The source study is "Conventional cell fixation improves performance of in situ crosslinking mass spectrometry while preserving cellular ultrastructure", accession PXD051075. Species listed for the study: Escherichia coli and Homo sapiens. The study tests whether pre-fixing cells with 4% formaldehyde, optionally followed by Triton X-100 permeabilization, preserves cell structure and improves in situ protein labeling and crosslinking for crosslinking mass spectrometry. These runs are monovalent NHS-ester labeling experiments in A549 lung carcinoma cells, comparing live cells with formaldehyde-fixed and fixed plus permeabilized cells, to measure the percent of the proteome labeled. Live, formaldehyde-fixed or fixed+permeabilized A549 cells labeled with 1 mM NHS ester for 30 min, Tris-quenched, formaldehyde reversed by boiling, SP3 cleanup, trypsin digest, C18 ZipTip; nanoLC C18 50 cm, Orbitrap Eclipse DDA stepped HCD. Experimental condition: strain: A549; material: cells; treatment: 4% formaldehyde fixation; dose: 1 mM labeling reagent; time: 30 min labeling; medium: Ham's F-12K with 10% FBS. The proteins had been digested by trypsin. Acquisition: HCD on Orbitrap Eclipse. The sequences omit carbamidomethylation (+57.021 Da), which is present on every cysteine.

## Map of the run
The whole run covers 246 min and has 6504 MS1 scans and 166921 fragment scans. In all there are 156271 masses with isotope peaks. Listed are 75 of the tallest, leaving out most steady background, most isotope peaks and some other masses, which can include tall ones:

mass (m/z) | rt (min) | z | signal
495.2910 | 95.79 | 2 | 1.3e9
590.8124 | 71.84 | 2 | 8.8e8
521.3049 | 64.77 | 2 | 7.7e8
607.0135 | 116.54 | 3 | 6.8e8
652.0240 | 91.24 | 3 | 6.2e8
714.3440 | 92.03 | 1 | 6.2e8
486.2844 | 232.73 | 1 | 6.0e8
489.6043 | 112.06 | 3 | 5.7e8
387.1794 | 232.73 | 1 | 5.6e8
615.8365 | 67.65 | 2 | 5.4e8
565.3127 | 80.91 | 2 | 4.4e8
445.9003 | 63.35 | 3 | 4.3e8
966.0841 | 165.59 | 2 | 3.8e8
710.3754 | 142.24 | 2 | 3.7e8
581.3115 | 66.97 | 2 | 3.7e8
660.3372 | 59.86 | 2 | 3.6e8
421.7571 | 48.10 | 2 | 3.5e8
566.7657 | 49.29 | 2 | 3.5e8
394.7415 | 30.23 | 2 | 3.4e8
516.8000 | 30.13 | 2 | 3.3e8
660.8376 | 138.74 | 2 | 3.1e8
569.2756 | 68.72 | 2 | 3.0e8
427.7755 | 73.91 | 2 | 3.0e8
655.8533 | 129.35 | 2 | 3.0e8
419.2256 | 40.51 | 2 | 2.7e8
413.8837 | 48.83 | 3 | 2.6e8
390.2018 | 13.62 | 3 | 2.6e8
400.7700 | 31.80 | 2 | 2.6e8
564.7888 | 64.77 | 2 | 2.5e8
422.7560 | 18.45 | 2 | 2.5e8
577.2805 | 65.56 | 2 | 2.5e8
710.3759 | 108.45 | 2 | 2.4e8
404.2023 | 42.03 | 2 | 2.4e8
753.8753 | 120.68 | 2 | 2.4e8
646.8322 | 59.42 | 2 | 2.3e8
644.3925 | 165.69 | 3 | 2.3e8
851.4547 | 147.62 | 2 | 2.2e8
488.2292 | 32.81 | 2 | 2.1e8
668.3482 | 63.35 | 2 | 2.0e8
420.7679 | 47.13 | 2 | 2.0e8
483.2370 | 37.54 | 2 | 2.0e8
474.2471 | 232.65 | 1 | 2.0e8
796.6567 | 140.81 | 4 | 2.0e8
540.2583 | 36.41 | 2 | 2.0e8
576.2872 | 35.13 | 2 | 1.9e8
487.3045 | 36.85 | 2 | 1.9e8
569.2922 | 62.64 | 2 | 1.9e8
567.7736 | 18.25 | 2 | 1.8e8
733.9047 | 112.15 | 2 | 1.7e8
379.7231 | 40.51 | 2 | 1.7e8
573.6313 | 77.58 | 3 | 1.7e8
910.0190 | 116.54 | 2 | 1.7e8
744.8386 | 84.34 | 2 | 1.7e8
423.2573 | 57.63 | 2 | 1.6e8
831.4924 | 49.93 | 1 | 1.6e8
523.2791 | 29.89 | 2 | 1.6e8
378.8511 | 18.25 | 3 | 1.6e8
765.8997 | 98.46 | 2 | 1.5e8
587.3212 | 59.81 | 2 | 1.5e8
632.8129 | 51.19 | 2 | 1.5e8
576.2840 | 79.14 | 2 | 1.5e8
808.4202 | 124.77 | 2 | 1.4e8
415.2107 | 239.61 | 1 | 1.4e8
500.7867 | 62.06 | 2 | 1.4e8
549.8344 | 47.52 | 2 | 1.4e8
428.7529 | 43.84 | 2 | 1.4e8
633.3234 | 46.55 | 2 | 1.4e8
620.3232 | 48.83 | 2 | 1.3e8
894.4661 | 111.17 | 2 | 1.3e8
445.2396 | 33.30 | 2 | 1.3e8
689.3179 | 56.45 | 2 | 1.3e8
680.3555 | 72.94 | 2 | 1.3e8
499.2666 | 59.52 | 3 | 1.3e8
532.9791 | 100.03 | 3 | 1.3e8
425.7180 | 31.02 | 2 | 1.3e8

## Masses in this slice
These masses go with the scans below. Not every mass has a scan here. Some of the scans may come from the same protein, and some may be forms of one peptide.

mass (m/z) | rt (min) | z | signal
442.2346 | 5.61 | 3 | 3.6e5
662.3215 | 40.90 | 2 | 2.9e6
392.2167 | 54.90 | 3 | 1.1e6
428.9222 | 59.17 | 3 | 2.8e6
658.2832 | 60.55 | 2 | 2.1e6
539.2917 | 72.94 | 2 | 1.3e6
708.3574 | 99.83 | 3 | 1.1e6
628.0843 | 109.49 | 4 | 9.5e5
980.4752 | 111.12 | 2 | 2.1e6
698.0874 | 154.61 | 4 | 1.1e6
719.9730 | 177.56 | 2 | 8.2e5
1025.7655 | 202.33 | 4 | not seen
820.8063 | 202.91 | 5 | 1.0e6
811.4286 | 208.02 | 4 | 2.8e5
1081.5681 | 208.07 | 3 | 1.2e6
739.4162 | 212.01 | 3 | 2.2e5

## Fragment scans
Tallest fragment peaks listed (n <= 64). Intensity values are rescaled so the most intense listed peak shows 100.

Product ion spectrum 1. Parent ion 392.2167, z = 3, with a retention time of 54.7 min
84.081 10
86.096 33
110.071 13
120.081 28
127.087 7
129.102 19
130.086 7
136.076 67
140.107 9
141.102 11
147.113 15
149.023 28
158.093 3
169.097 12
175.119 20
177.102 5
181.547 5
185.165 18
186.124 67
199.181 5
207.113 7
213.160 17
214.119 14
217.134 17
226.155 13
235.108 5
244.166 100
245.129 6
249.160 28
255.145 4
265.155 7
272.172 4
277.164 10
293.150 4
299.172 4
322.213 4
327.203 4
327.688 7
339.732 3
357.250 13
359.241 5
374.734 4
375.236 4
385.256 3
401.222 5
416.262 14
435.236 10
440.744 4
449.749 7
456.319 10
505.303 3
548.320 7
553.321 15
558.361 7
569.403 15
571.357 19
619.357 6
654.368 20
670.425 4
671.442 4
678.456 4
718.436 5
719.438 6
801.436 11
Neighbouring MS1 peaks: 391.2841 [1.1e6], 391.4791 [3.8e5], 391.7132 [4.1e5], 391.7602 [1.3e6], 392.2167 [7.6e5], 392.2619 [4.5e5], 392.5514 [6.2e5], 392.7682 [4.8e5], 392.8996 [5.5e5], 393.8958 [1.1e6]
Annotation: 175.119 (y1+); 359.241 (y2+); 416.262 (y3+); 553.321 (y4+); 277.164 (y4++); 654.368 (y5+); 327.688 (y5++); 801.436 (y6+); 401.222 (y6++); 449.749 (y7++); 158.093 (y1-NH3+); 440.744 (y7-H2O++); 249.160 (a2+); 86.096 (Imm-L/I); 110.071 (Imm-H); 120.081 (Imm-F); 136.076 (Imm-Y)
Candidates, best first:
#1 YIPFTHGK(+56.03)R - good, 90%

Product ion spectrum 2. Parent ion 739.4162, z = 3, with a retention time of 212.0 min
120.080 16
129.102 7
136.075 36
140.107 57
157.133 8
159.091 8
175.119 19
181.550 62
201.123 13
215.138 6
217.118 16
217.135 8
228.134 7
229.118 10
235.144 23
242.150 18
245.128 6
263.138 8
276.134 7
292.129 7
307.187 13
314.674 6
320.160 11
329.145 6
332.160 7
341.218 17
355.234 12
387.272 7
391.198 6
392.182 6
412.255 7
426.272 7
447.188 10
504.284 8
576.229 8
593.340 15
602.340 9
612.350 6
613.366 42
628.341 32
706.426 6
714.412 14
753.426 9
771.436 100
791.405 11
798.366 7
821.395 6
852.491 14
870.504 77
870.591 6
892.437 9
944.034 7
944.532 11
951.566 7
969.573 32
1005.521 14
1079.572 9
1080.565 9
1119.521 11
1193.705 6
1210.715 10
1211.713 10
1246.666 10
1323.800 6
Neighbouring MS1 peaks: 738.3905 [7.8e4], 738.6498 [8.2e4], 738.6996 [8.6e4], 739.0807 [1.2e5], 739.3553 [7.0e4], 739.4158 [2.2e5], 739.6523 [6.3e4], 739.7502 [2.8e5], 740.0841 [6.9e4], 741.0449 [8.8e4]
Annotation: 175.119 (y1+); 387.272 (y3+); 613.366 (y5+); 307.187 (y5++); 714.412 (y6+); 771.436 (y7+); 870.504 (y8+); 969.573 (y9+); 1210.715 (y11+); 1323.800 (y12+); 263.138 (b2+); 320.160 (b3+); 391.198 (b4+); 504.284 (b5+); 821.395 (b7+); 892.437 (b8+); 1005.521 (b9+); 1246.666 (b11+); 753.426 (y7-H2O+); 852.491 (y8-H2O+); 951.566 (y9-H2O+); 245.128 (b2-H2O+); 235.144 (a2+); 201.123 (int EV-CO); 229.118 (int EV); 242.150 (int GK(+56.03)); 292.129 (int YGA); 341.218 (int GK(+56.03)V); 355.234 (int LGK(+56.03)); 426.272 (int ALGK(+56.03)); 136.075 (Imm-Y); 159.091 (Imm-W); 1211.713 (y11+ iso1)
Candidates, best first:
#1 VYGALMWALGK(+56.03)VVGTPEVLR picked at isotope +1 - good, 90%

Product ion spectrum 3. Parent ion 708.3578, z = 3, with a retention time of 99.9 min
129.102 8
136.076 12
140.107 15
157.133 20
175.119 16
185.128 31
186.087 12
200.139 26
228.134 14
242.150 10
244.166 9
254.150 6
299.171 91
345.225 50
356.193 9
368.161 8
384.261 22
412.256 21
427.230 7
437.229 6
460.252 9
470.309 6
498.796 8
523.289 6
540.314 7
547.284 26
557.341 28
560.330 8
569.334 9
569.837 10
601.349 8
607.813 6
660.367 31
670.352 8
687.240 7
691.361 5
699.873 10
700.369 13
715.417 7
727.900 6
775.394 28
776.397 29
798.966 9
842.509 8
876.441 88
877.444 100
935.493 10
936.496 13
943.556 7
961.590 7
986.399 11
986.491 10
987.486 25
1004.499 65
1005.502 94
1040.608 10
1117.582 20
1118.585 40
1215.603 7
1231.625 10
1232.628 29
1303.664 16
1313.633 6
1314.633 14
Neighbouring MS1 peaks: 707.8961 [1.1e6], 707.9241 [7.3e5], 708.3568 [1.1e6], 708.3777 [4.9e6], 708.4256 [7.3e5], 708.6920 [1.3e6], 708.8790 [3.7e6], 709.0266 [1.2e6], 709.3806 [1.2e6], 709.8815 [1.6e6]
Annotation: 175.119 (y1+); 557.341 (y5+); 842.509 (y7+); 943.556 (y8+); 1040.608 (y9+); 569.334 (y10++); 437.229 (b3+); 986.399 (b8+); 540.314 (y5-NH3+); 560.330 (y10-H2O++); 569.837 (y10++ iso1)
Candidates, best first:
#1 WLHSMTDDPPTTK(+56.03)PLTAR - tentative, 40%

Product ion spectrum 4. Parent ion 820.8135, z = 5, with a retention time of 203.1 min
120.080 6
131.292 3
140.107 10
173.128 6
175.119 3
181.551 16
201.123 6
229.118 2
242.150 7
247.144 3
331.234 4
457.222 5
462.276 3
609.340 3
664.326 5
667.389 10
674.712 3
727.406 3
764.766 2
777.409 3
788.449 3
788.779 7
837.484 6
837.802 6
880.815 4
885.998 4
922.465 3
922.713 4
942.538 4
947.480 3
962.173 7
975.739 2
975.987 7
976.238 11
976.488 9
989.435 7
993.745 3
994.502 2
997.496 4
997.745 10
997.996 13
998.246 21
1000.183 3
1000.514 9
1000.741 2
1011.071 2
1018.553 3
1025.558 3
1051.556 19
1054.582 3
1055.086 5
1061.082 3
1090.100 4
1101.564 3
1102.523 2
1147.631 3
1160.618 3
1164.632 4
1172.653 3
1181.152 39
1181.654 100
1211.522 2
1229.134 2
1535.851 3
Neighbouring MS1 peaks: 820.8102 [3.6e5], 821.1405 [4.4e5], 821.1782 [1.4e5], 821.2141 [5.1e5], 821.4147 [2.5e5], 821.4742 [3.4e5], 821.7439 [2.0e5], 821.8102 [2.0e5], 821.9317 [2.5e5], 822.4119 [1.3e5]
Annotation: 175.119 (y1+); 667.389 (y6+); 837.484 (y8+); 1160.618 (y11+); 885.998 (y16++); 942.538 (y17++); 1011.071 (y18++); 1054.582 (y19++); 1090.100 (y20++); 764.766 (y21+++); 788.449 (y22+++); 1000.183 (y27+++); 201.123 (b2+); 989.435 (b9+); 1102.523 (b10+); 173.128 (a2+); 120.080 (Imm-F); 788.779 (y22+++ iso1); 1055.086 (y19++ iso1)
Candidates, best first:
#1 LSDVDRDGMLDDEEFALASHLIEAK(+56.03)LEGHGLPANLPR - speculative, 35%

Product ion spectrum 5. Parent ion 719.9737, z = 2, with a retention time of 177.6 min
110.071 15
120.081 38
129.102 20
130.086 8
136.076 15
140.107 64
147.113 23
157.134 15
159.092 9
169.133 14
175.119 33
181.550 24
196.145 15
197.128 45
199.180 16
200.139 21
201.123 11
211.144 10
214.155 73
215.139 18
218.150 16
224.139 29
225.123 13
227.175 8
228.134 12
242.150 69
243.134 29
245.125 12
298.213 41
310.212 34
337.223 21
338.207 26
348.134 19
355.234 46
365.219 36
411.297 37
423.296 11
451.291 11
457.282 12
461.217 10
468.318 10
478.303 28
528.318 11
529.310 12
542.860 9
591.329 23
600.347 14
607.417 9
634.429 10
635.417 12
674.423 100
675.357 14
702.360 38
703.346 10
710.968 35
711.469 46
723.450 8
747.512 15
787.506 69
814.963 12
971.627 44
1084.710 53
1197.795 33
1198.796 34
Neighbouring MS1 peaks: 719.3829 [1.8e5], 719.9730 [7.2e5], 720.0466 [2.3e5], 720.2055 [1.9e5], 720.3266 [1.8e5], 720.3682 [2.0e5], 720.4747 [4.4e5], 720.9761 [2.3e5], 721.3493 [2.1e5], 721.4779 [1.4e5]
Annotation: 147.113 (y1+); 218.150 (y2+); 365.219 (y3+); 478.303 (y4+); 674.423 (y6+); 787.506 (y7+); 971.627 (y8+); 1084.710 (y9+); 542.860 (y9++); 1197.795 (y10+); 242.150 (b2+); 355.234 (b3+); 468.318 (b4+); 129.102 (y1-H2O+); 130.086 (y1-NH3+); 200.139 (y2-H2O+); 201.123 (y2-NH3+); 224.139 (b2-H2O+); 225.123 (b2-NH3+); 337.223 (b3-H2O+); 338.207 (b3-NH3+); 451.291 (b4-NH3+); 634.429 (b5-H2O+); 635.417 (b5-NH3+); 747.512 (b6-H2O+); 214.155 (a2+); 710.968 (precursor-H2O++); 169.133 (int PV-CO); 197.128 (int PV); 199.180 (int LI-CO); 211.144 (int LP); 227.175 (int LI); 298.213 (int LK(+56.03)); 310.212 (int LPV); 411.297 (int ILK(+56.03)); 423.296 (int LPVI); 457.282 (int PVIF); 528.318 (int PVIFA); 120.081 (Imm-F); 711.469 (precursor-H2O++ iso1); 1198.796 (y10+ iso1)
Candidates, best first:
#1 QLILK(+56.03)LPVIFAK - good, 90%

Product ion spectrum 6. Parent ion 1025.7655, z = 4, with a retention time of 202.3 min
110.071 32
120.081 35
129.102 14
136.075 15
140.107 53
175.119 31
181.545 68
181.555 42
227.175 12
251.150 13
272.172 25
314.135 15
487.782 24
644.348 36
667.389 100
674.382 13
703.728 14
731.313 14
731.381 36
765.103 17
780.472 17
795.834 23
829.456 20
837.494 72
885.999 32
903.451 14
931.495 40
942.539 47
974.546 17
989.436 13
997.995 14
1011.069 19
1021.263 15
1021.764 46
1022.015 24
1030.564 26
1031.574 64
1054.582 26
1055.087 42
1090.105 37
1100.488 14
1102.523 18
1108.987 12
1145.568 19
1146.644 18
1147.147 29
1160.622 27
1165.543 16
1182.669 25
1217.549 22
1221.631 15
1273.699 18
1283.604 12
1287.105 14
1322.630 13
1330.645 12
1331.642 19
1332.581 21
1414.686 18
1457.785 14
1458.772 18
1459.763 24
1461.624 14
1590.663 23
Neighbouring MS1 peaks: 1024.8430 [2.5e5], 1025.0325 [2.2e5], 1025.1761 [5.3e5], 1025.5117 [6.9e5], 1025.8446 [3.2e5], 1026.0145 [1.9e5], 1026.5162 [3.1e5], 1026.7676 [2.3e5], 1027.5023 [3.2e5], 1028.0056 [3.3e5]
Annotation: 175.119 (y1+); 272.172 (y2+); 667.389 (y6+); 780.472 (y7+); 837.494 (y8+); 974.546 (y9+); 487.782 (y9++); 1031.574 (y10+); 1160.622 (y11+); 1273.699 (y12+); 829.456 (y15++); 885.999 (y16++); 942.539 (y17++); 1011.069 (y18++); 674.382 (y18+++); 1054.582 (y19++); 1090.105 (y20++); 1146.644 (y21++); 989.436 (b9+); 1102.523 (b10+); 1217.549 (b11+); 1332.581 (b12+); 1461.624 (b13+); 731.313 (b13++); 1590.663 (b14+); 795.834 (b14++); 1108.987 (b20++); 1165.543 (b21++); 1100.488 (b20-NH3++); 1021.263 (precursor-H2O++++); 227.175 (int LI); 251.150 (int HL); 110.071 (Imm-H); 120.081 (Imm-F); 1055.087 (y19++ iso1); 1147.147 (y21++ iso1)
Candidates, best first:
#1 LSDVDRDGMLDDEEFALASHLIEAK(+56.03)LEGHGLPANLPR - good, 85%

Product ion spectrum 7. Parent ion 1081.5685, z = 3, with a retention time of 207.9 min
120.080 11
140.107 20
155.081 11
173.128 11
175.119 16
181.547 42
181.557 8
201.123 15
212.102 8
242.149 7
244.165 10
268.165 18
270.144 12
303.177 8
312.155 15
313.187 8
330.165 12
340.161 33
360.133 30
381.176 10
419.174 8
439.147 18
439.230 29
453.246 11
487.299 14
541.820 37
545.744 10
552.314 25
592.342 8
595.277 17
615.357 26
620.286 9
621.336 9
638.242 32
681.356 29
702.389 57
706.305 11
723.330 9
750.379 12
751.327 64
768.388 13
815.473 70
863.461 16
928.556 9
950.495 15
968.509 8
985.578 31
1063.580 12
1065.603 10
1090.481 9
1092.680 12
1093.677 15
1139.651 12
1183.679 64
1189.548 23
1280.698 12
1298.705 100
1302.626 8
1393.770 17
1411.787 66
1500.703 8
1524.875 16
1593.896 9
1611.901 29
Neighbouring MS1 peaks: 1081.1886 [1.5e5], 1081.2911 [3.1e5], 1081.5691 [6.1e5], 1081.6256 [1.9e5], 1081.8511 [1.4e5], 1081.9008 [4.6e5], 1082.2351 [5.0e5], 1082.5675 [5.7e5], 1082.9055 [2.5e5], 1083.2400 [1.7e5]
Annotation: 175.119 (y1+); 303.177 (y2+); 487.299 (y3+); 615.357 (y5+); 702.389 (y6+); 815.473 (y7+); 928.556 (y8+); 985.578 (y9+); 541.820 (y10++); 1183.679 (y11+); 592.342 (y11++); 1298.705 (y12+); 1411.787 (y13+); 1524.875 (y14+); 1611.901 (y15+); 439.147 (b3+); 638.242 (b5+); 751.327 (b6+); 1090.481 (b9+); 1189.548 (b10+); 1302.626 (b11+); 1065.603 (y10-NH3+); 1280.698 (y12-H2O+); 1393.770 (y13-H2O+); 1593.896 (y15-H2O+); 1500.703 (b13-H2O+); 723.330 (a6+); 155.081 (int PG); 173.128 (int SI-CO); 201.123 (int SI); 212.102 (int PN); 242.149 (int QL); 268.165 (int PGI); 312.155 (int LES-H2O); 313.187 (int K(+56.03)Q); 330.165 (int LES); 340.161 (int PNQ); 360.133 (int CAQ); 439.230 (int PNQV); 453.246 (int QLPN); 552.314 (int PNQVL); 681.356 (int PNQVLE); 120.080 (Imm-F)
Candidates, best first:
#1 FMCAQLPNQVLESISIIDTPGILSGAK(+56.03)QR - good, 90%

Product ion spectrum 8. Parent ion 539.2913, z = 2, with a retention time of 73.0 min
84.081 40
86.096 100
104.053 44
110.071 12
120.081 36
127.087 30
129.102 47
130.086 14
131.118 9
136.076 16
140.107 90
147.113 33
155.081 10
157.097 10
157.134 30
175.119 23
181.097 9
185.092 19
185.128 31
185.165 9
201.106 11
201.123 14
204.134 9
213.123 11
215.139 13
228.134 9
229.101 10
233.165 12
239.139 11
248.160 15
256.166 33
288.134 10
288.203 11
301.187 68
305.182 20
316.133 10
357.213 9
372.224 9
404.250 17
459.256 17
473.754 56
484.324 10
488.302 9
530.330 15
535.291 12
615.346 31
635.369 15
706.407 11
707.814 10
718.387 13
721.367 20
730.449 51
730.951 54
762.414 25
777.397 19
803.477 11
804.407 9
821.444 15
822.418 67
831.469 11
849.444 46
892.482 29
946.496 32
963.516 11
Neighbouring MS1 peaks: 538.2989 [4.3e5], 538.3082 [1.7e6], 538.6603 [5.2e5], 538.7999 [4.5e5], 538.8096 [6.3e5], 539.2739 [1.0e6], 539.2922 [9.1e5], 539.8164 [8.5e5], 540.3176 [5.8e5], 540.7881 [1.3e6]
Annotation: 147.113 (y1+); 248.160 (y2+); 305.182 (y3+); 404.250 (y4+); 535.291 (y5+); 721.367 (y6+); 822.418 (y7+); 256.166 (b2+); 357.213 (b3+); 129.102 (y1-H2O+); 130.086 (y1-NH3+); 804.407 (y7-H2O+); 239.139 (b2-NH3+); 84.081 (Imm-K-NH3); 104.053 (Imm-M)
Candidates, best first:
#1 AK(+56.03)TWMVGTK - good, 90%

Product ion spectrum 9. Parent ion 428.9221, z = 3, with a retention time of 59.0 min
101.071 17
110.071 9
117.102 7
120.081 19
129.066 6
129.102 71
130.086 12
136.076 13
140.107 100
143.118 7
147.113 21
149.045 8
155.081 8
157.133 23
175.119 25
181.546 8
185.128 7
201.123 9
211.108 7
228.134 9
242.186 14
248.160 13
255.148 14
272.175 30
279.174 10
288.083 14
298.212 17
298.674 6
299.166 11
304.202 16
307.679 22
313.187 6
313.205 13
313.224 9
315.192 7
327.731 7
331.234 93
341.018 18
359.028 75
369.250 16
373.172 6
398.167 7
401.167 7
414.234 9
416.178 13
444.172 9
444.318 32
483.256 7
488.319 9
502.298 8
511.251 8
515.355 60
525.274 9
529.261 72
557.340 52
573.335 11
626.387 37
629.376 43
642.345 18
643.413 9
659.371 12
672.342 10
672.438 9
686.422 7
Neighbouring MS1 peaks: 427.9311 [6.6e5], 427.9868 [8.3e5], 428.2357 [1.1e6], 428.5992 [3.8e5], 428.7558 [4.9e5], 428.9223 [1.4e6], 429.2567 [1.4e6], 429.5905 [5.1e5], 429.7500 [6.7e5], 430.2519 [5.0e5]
Annotation: 147.113 (y1+); 515.355 (y5+); 643.413 (y6+); 529.261 (b6+); 642.345 (b7+); 129.102 (y1-H2O+); 130.086 (y1-NH3+); 626.387 (y6-NH3+); 511.251 (b6-H2O+); 101.071 (Imm-Q)
Candidates, best first:
#1 ELGGTALQVAVVK - good, 90%

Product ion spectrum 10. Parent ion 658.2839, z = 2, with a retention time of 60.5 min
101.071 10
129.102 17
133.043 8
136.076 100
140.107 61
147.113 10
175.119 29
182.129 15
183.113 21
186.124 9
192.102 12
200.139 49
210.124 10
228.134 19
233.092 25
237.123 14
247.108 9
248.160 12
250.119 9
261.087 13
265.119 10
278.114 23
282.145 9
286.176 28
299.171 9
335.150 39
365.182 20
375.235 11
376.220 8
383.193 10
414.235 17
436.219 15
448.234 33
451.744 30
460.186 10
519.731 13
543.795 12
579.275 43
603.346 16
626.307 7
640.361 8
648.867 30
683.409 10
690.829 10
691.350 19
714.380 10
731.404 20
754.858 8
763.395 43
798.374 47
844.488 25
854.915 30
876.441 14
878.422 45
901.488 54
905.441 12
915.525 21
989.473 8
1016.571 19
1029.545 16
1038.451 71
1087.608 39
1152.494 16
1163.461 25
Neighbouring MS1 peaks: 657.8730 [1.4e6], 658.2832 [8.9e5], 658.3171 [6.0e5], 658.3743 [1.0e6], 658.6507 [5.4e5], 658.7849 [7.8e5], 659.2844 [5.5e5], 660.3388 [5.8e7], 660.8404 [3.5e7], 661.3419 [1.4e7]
Annotation: 175.119 (y1+); 335.150 (y2+); 448.234 (y3+); 579.275 (y4+); 763.395 (y5+); 878.422 (y6+); 1038.451 (y7+); 519.731 (y7++); 1152.494 (y8+); 278.114 (b2+); 261.087 (b2-NH3+); 250.119 (a2+); 460.186 (int CDK(+56.03)); 133.043 (Imm-C(cam)); 136.076 (Imm-Y)
Candidates, best first:
#1 YNCDK(+56.03)MICR - good, 90%

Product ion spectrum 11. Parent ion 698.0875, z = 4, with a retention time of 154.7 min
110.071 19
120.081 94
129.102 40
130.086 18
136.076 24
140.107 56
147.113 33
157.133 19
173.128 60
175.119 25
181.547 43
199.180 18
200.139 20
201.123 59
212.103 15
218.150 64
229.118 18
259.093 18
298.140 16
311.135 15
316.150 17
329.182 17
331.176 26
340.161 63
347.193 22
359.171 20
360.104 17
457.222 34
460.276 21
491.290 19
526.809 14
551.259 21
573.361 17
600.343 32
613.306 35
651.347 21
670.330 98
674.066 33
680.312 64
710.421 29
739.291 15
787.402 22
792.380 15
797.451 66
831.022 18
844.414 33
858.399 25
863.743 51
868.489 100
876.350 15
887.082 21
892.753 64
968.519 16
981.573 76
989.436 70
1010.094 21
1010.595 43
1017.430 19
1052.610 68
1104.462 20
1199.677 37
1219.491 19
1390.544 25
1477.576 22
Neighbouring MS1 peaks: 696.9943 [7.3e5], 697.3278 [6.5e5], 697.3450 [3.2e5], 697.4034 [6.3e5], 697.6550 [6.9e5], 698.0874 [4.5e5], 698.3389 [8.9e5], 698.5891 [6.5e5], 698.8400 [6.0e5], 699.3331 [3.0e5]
Annotation: 147.113 (y1+); 218.150 (y2+); 347.193 (y3+); 460.276 (y4+); 573.361 (y5+); 710.421 (y6+); 797.451 (y7+); 868.489 (y8+); 981.573 (y9+); 491.290 (y9++); 1052.610 (y10+); 526.809 (y10++); 1199.677 (y11+); 600.343 (y11++); 844.414 (y15++); 792.380 (y21+++); 863.743 (y23+++); 892.753 (y24+++); 201.123 (b2+); 316.150 (b3+); 858.399 (b8+); 989.436 (b9+); 129.102 (y1-H2O+); 130.086 (y1-NH3+); 200.139 (y2-H2O+); 329.182 (y3-H2O+); 298.140 (b3-H2O+); 173.128 (a2+); 229.118 (int LD); 259.093 (int EE); 360.104 (int DDE); 110.071 (Imm-H); 120.081 (Imm-F)
Candidates, best first:
#1 LSDVDRDGMLDDEEFALASHLIEAK - firm, 99%

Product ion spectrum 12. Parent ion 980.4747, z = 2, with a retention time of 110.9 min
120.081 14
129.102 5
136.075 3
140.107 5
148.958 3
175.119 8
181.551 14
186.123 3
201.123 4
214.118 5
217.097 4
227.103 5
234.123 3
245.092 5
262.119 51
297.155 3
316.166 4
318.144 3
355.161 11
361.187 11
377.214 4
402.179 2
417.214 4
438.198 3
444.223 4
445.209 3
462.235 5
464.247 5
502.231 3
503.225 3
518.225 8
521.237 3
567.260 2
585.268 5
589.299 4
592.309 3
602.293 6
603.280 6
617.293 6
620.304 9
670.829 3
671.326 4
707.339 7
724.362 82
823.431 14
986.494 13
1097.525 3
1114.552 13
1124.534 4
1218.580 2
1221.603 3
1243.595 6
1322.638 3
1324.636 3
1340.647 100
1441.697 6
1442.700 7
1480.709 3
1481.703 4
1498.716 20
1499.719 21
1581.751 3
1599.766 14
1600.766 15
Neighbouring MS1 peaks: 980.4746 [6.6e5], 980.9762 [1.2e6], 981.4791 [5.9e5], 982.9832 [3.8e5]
Annotation: 175.119 (y1+); 377.214 (y3+); 464.247 (y4+); 724.362 (y6+); 823.431 (y7+); 986.494 (y8+); 1114.552 (y9+); 1243.595 (y10+); 1340.647 (y11+); 670.829 (y11++); 1441.697 (y12+); 1498.716 (y13+); 1599.766 (y14+); 262.119 (b2+); 361.187 (b3+); 462.235 (b4+); 620.304 (b6+); 707.339 (y6-NH3+); 1097.525 (y9-NH3+); 1322.638 (y11-H2O+); 1480.709 (y13-H2O+); 1481.703 (y13-NH3+); 1581.751 (y14-H2O+); 245.092 (b2-NH3+); 444.223 (b4-H2O+); 445.209 (b4-NH3+); 502.231 (b5-NH3+); 602.293 (b6-H2O+); 603.280 (b6-NH3+); 1218.580 (b11-H2O+); 234.123 (a2+); 592.309 (a6+); 186.123 (int NV-CO); 201.123 (int VT); 214.118 (int NV); 227.103 (int PE); 355.161 (int PEQ); 518.225 (int PEQY); 617.293 (int PEQYV); 120.081 (Imm-F); 136.075 (Imm-Y); 671.326 (y11++ iso1); 1442.700 (y12+ iso1); 1499.719 (y13+ iso1); 1600.766 (y14+ iso1)
Candidates, best first:
#1 FNVTGTPEQYVPYSTTR - firm, 99%

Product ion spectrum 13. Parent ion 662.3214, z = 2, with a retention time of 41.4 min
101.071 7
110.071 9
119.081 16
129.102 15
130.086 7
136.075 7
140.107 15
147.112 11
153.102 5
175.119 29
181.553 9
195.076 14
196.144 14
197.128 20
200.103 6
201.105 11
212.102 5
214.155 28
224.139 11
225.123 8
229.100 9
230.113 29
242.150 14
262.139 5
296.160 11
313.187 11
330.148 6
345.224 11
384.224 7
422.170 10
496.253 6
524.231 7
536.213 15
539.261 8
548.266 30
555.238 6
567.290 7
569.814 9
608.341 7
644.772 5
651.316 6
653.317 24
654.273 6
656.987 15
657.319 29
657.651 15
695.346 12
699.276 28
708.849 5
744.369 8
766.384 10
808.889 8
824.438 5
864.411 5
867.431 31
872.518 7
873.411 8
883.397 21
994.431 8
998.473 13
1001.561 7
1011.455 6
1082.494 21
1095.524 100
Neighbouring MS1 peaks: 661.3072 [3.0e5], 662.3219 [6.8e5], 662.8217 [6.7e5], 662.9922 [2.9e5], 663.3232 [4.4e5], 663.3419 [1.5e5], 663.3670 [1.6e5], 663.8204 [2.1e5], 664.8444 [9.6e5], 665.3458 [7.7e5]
Annotation: 147.112 (y1+); 262.139 (y2+); 422.170 (y3+); 536.213 (y4+); 699.276 (y5+); 883.397 (y6+); 1011.455 (y7+); 1082.494 (y8+); 242.150 (b2+); 313.187 (b3+); 129.102 (y1-H2O+); 130.086 (y1-NH3+); 994.431 (y7-NH3+); 224.139 (b2-H2O+); 225.123 (b2-NH3+); 296.160 (b3-NH3+); 608.341 (b5-NH3+); 101.071 (a1+); 214.155 (a2+); 653.317 (precursor-H2O++); 384.224 (int AQK(+56.03)); 136.075 (Imm-Y)
Candidates, best first:
#1 QLAQK(+56.03)YNCDK - good, 90%

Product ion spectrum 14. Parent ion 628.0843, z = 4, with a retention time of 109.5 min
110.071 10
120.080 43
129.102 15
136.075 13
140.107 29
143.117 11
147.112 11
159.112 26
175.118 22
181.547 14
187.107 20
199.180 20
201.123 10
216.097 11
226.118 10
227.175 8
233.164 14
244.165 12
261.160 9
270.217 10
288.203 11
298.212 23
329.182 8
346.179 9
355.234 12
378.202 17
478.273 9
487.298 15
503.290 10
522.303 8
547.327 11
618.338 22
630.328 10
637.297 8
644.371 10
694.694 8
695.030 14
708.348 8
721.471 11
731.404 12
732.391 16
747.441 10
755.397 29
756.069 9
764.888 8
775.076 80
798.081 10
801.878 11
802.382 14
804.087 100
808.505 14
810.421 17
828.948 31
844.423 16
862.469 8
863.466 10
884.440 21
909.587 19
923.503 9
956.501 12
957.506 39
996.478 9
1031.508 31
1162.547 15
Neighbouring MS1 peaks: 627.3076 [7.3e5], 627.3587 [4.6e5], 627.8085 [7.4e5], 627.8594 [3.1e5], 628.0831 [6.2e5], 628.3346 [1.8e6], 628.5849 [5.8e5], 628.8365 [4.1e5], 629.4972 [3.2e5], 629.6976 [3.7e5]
Annotation: 175.118 (y1+); 487.298 (y3+); 618.338 (y4+); 755.397 (y5+); 378.202 (y5++); 884.440 (y6+); 1031.508 (y7+); 1162.547 (y8+); 801.878 (y12++); 694.694 (y16+++); 732.391 (y17+++); 756.069 (y18+++); 775.076 (y19+++); 804.087 (y20+++); 187.107 (b2+); 637.297 (y9-NH3++); 226.118 (b3-H2O+); 731.404 (b14-NH3++); 159.112 (a2+); 199.180 (int LI-CO); 216.097 (int SQ); 227.175 (int LI); 298.212 (int ALI); 329.182 (int SGAL); 355.234 (int GALI); 110.071 (Imm-H); 120.080 (Imm-F); 695.030 (y16+++ iso1); 802.382 (y12++ iso1)
Candidates, best first:
#1 VSGALIRPLPSQQMFEHMQK(+56.03)R - good, 85%

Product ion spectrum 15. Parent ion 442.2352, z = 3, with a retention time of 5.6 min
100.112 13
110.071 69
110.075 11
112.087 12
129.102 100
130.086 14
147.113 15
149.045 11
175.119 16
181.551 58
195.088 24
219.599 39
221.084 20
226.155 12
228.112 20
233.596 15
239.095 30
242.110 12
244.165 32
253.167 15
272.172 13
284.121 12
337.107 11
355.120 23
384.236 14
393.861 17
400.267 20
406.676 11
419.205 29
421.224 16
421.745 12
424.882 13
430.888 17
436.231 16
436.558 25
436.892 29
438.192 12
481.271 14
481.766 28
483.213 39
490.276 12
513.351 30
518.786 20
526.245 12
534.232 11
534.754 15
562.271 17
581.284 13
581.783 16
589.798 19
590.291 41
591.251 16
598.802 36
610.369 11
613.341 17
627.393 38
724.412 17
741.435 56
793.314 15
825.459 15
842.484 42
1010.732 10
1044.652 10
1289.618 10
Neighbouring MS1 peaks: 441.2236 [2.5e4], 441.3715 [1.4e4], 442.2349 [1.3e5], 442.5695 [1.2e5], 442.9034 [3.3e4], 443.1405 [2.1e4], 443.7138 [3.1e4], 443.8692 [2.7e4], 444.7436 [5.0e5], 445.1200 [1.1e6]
Annotation: 147.113 (y1+); 244.165 (y2+); 400.267 (y3+); 513.351 (y4+); 627.393 (y5+); 741.435 (y6+); 842.484 (y7+); 421.745 (y7++); 490.276 (y8++); 518.786 (y9++); 598.802 (y10++); 483.213 (b4+); 242.110 (b4++); 406.676 (b7++); 589.798 (b10++); 129.102 (y1-H2O+); 130.086 (y1-NH3+); 226.155 (y2-H2O+); 610.369 (y5-NH3+); 724.412 (y6-NH3+); 825.459 (y7-NH3+); 481.271 (y8-H2O++); 481.766 (y8-NH3++); 590.291 (y10-NH3++); 233.596 (b4-NH3++); 284.121 (b5-NH3++); 581.284 (b10-NH3++); 436.231 (precursor-H2O+++); 436.558 (precursor-NH3+++); 195.088 (int GH); 355.120 (int CGH); 384.236 (int NLR); 110.071 (Imm-H); 112.087 (Imm-R-NH3); 436.892 (precursor-NH3+++ iso1); 581.783 (b10-NH3++ iso1)
Candidates, best first:
#1 KCGHTNNLRPK - firm, 99%

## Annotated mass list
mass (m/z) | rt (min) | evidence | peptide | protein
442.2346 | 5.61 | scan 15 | KCGHTNNLRPK | UBA52
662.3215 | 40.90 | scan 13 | QLAQK(+56.03)YNCDK | UBA52
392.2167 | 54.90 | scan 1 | YIPFTHGK(+56.03)R | RER1
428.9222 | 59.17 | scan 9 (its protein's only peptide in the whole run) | ELGGTALQVAVVK | ZNF335 (rests on one peptide)
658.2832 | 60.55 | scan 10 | YNCDK(+56.03)MICR | UBA52
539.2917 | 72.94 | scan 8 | AK(+56.03)TWMVGTK | EHD2
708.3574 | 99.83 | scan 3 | WLHSMTDDPPTTK(+56.03)PLTAR (only a guess) | NDUFA12, if the peptide is right
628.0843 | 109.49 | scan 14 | VSGALIRPLPSQQMFEHMQK(+56.03)R | TMX3
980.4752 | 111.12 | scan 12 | FNVTGTPEQYVPYSTTR | NDUFA12
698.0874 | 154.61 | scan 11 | LSDVDRDGMLDDEEFALASHLIEAK | EHD2
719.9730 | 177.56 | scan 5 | QLILK(+56.03)LPVIFAK | EHD2
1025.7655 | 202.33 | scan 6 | LSDVDRDGMLDDEEFALASHLIEAK(+56.03)LEGHGLPANLPR | EHD2
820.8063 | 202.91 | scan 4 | LSDVDRDGMLDDEEFALASHLIEAK(+56.03)LEGHGLPANLPR (only a guess) | EHD2, if the peptide is right
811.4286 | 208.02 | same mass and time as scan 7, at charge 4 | FMCAQLPNQVLESISIIDTPGILSGAK(+56.03)QR | EHD2
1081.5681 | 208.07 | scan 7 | FMCAQLPNQVLESISIIDTPGILSGAK(+56.03)QR | EHD2
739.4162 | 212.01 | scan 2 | VYGALMWALGK(+56.03)VVGTPEVLR picked at isotope +1 | EHD2

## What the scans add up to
- Scans 2, 5, 6, 7, 8 and 11: 6 peptides of EH domain-containing protein 2 (EHD2, Q9NZN4). These scans cover residues 136-164, 232-251, 330-341, 472-480 and 492-528 of its 543 residues. Scan 4 may belong here too.
- Scans 10, 13 and 15: 3 peptides of Ubiquitin-ribosomal protein eL40 fusion protein (UBA52, P62987). These scans cover residues 84-97 and 114-124 of its 128 residues.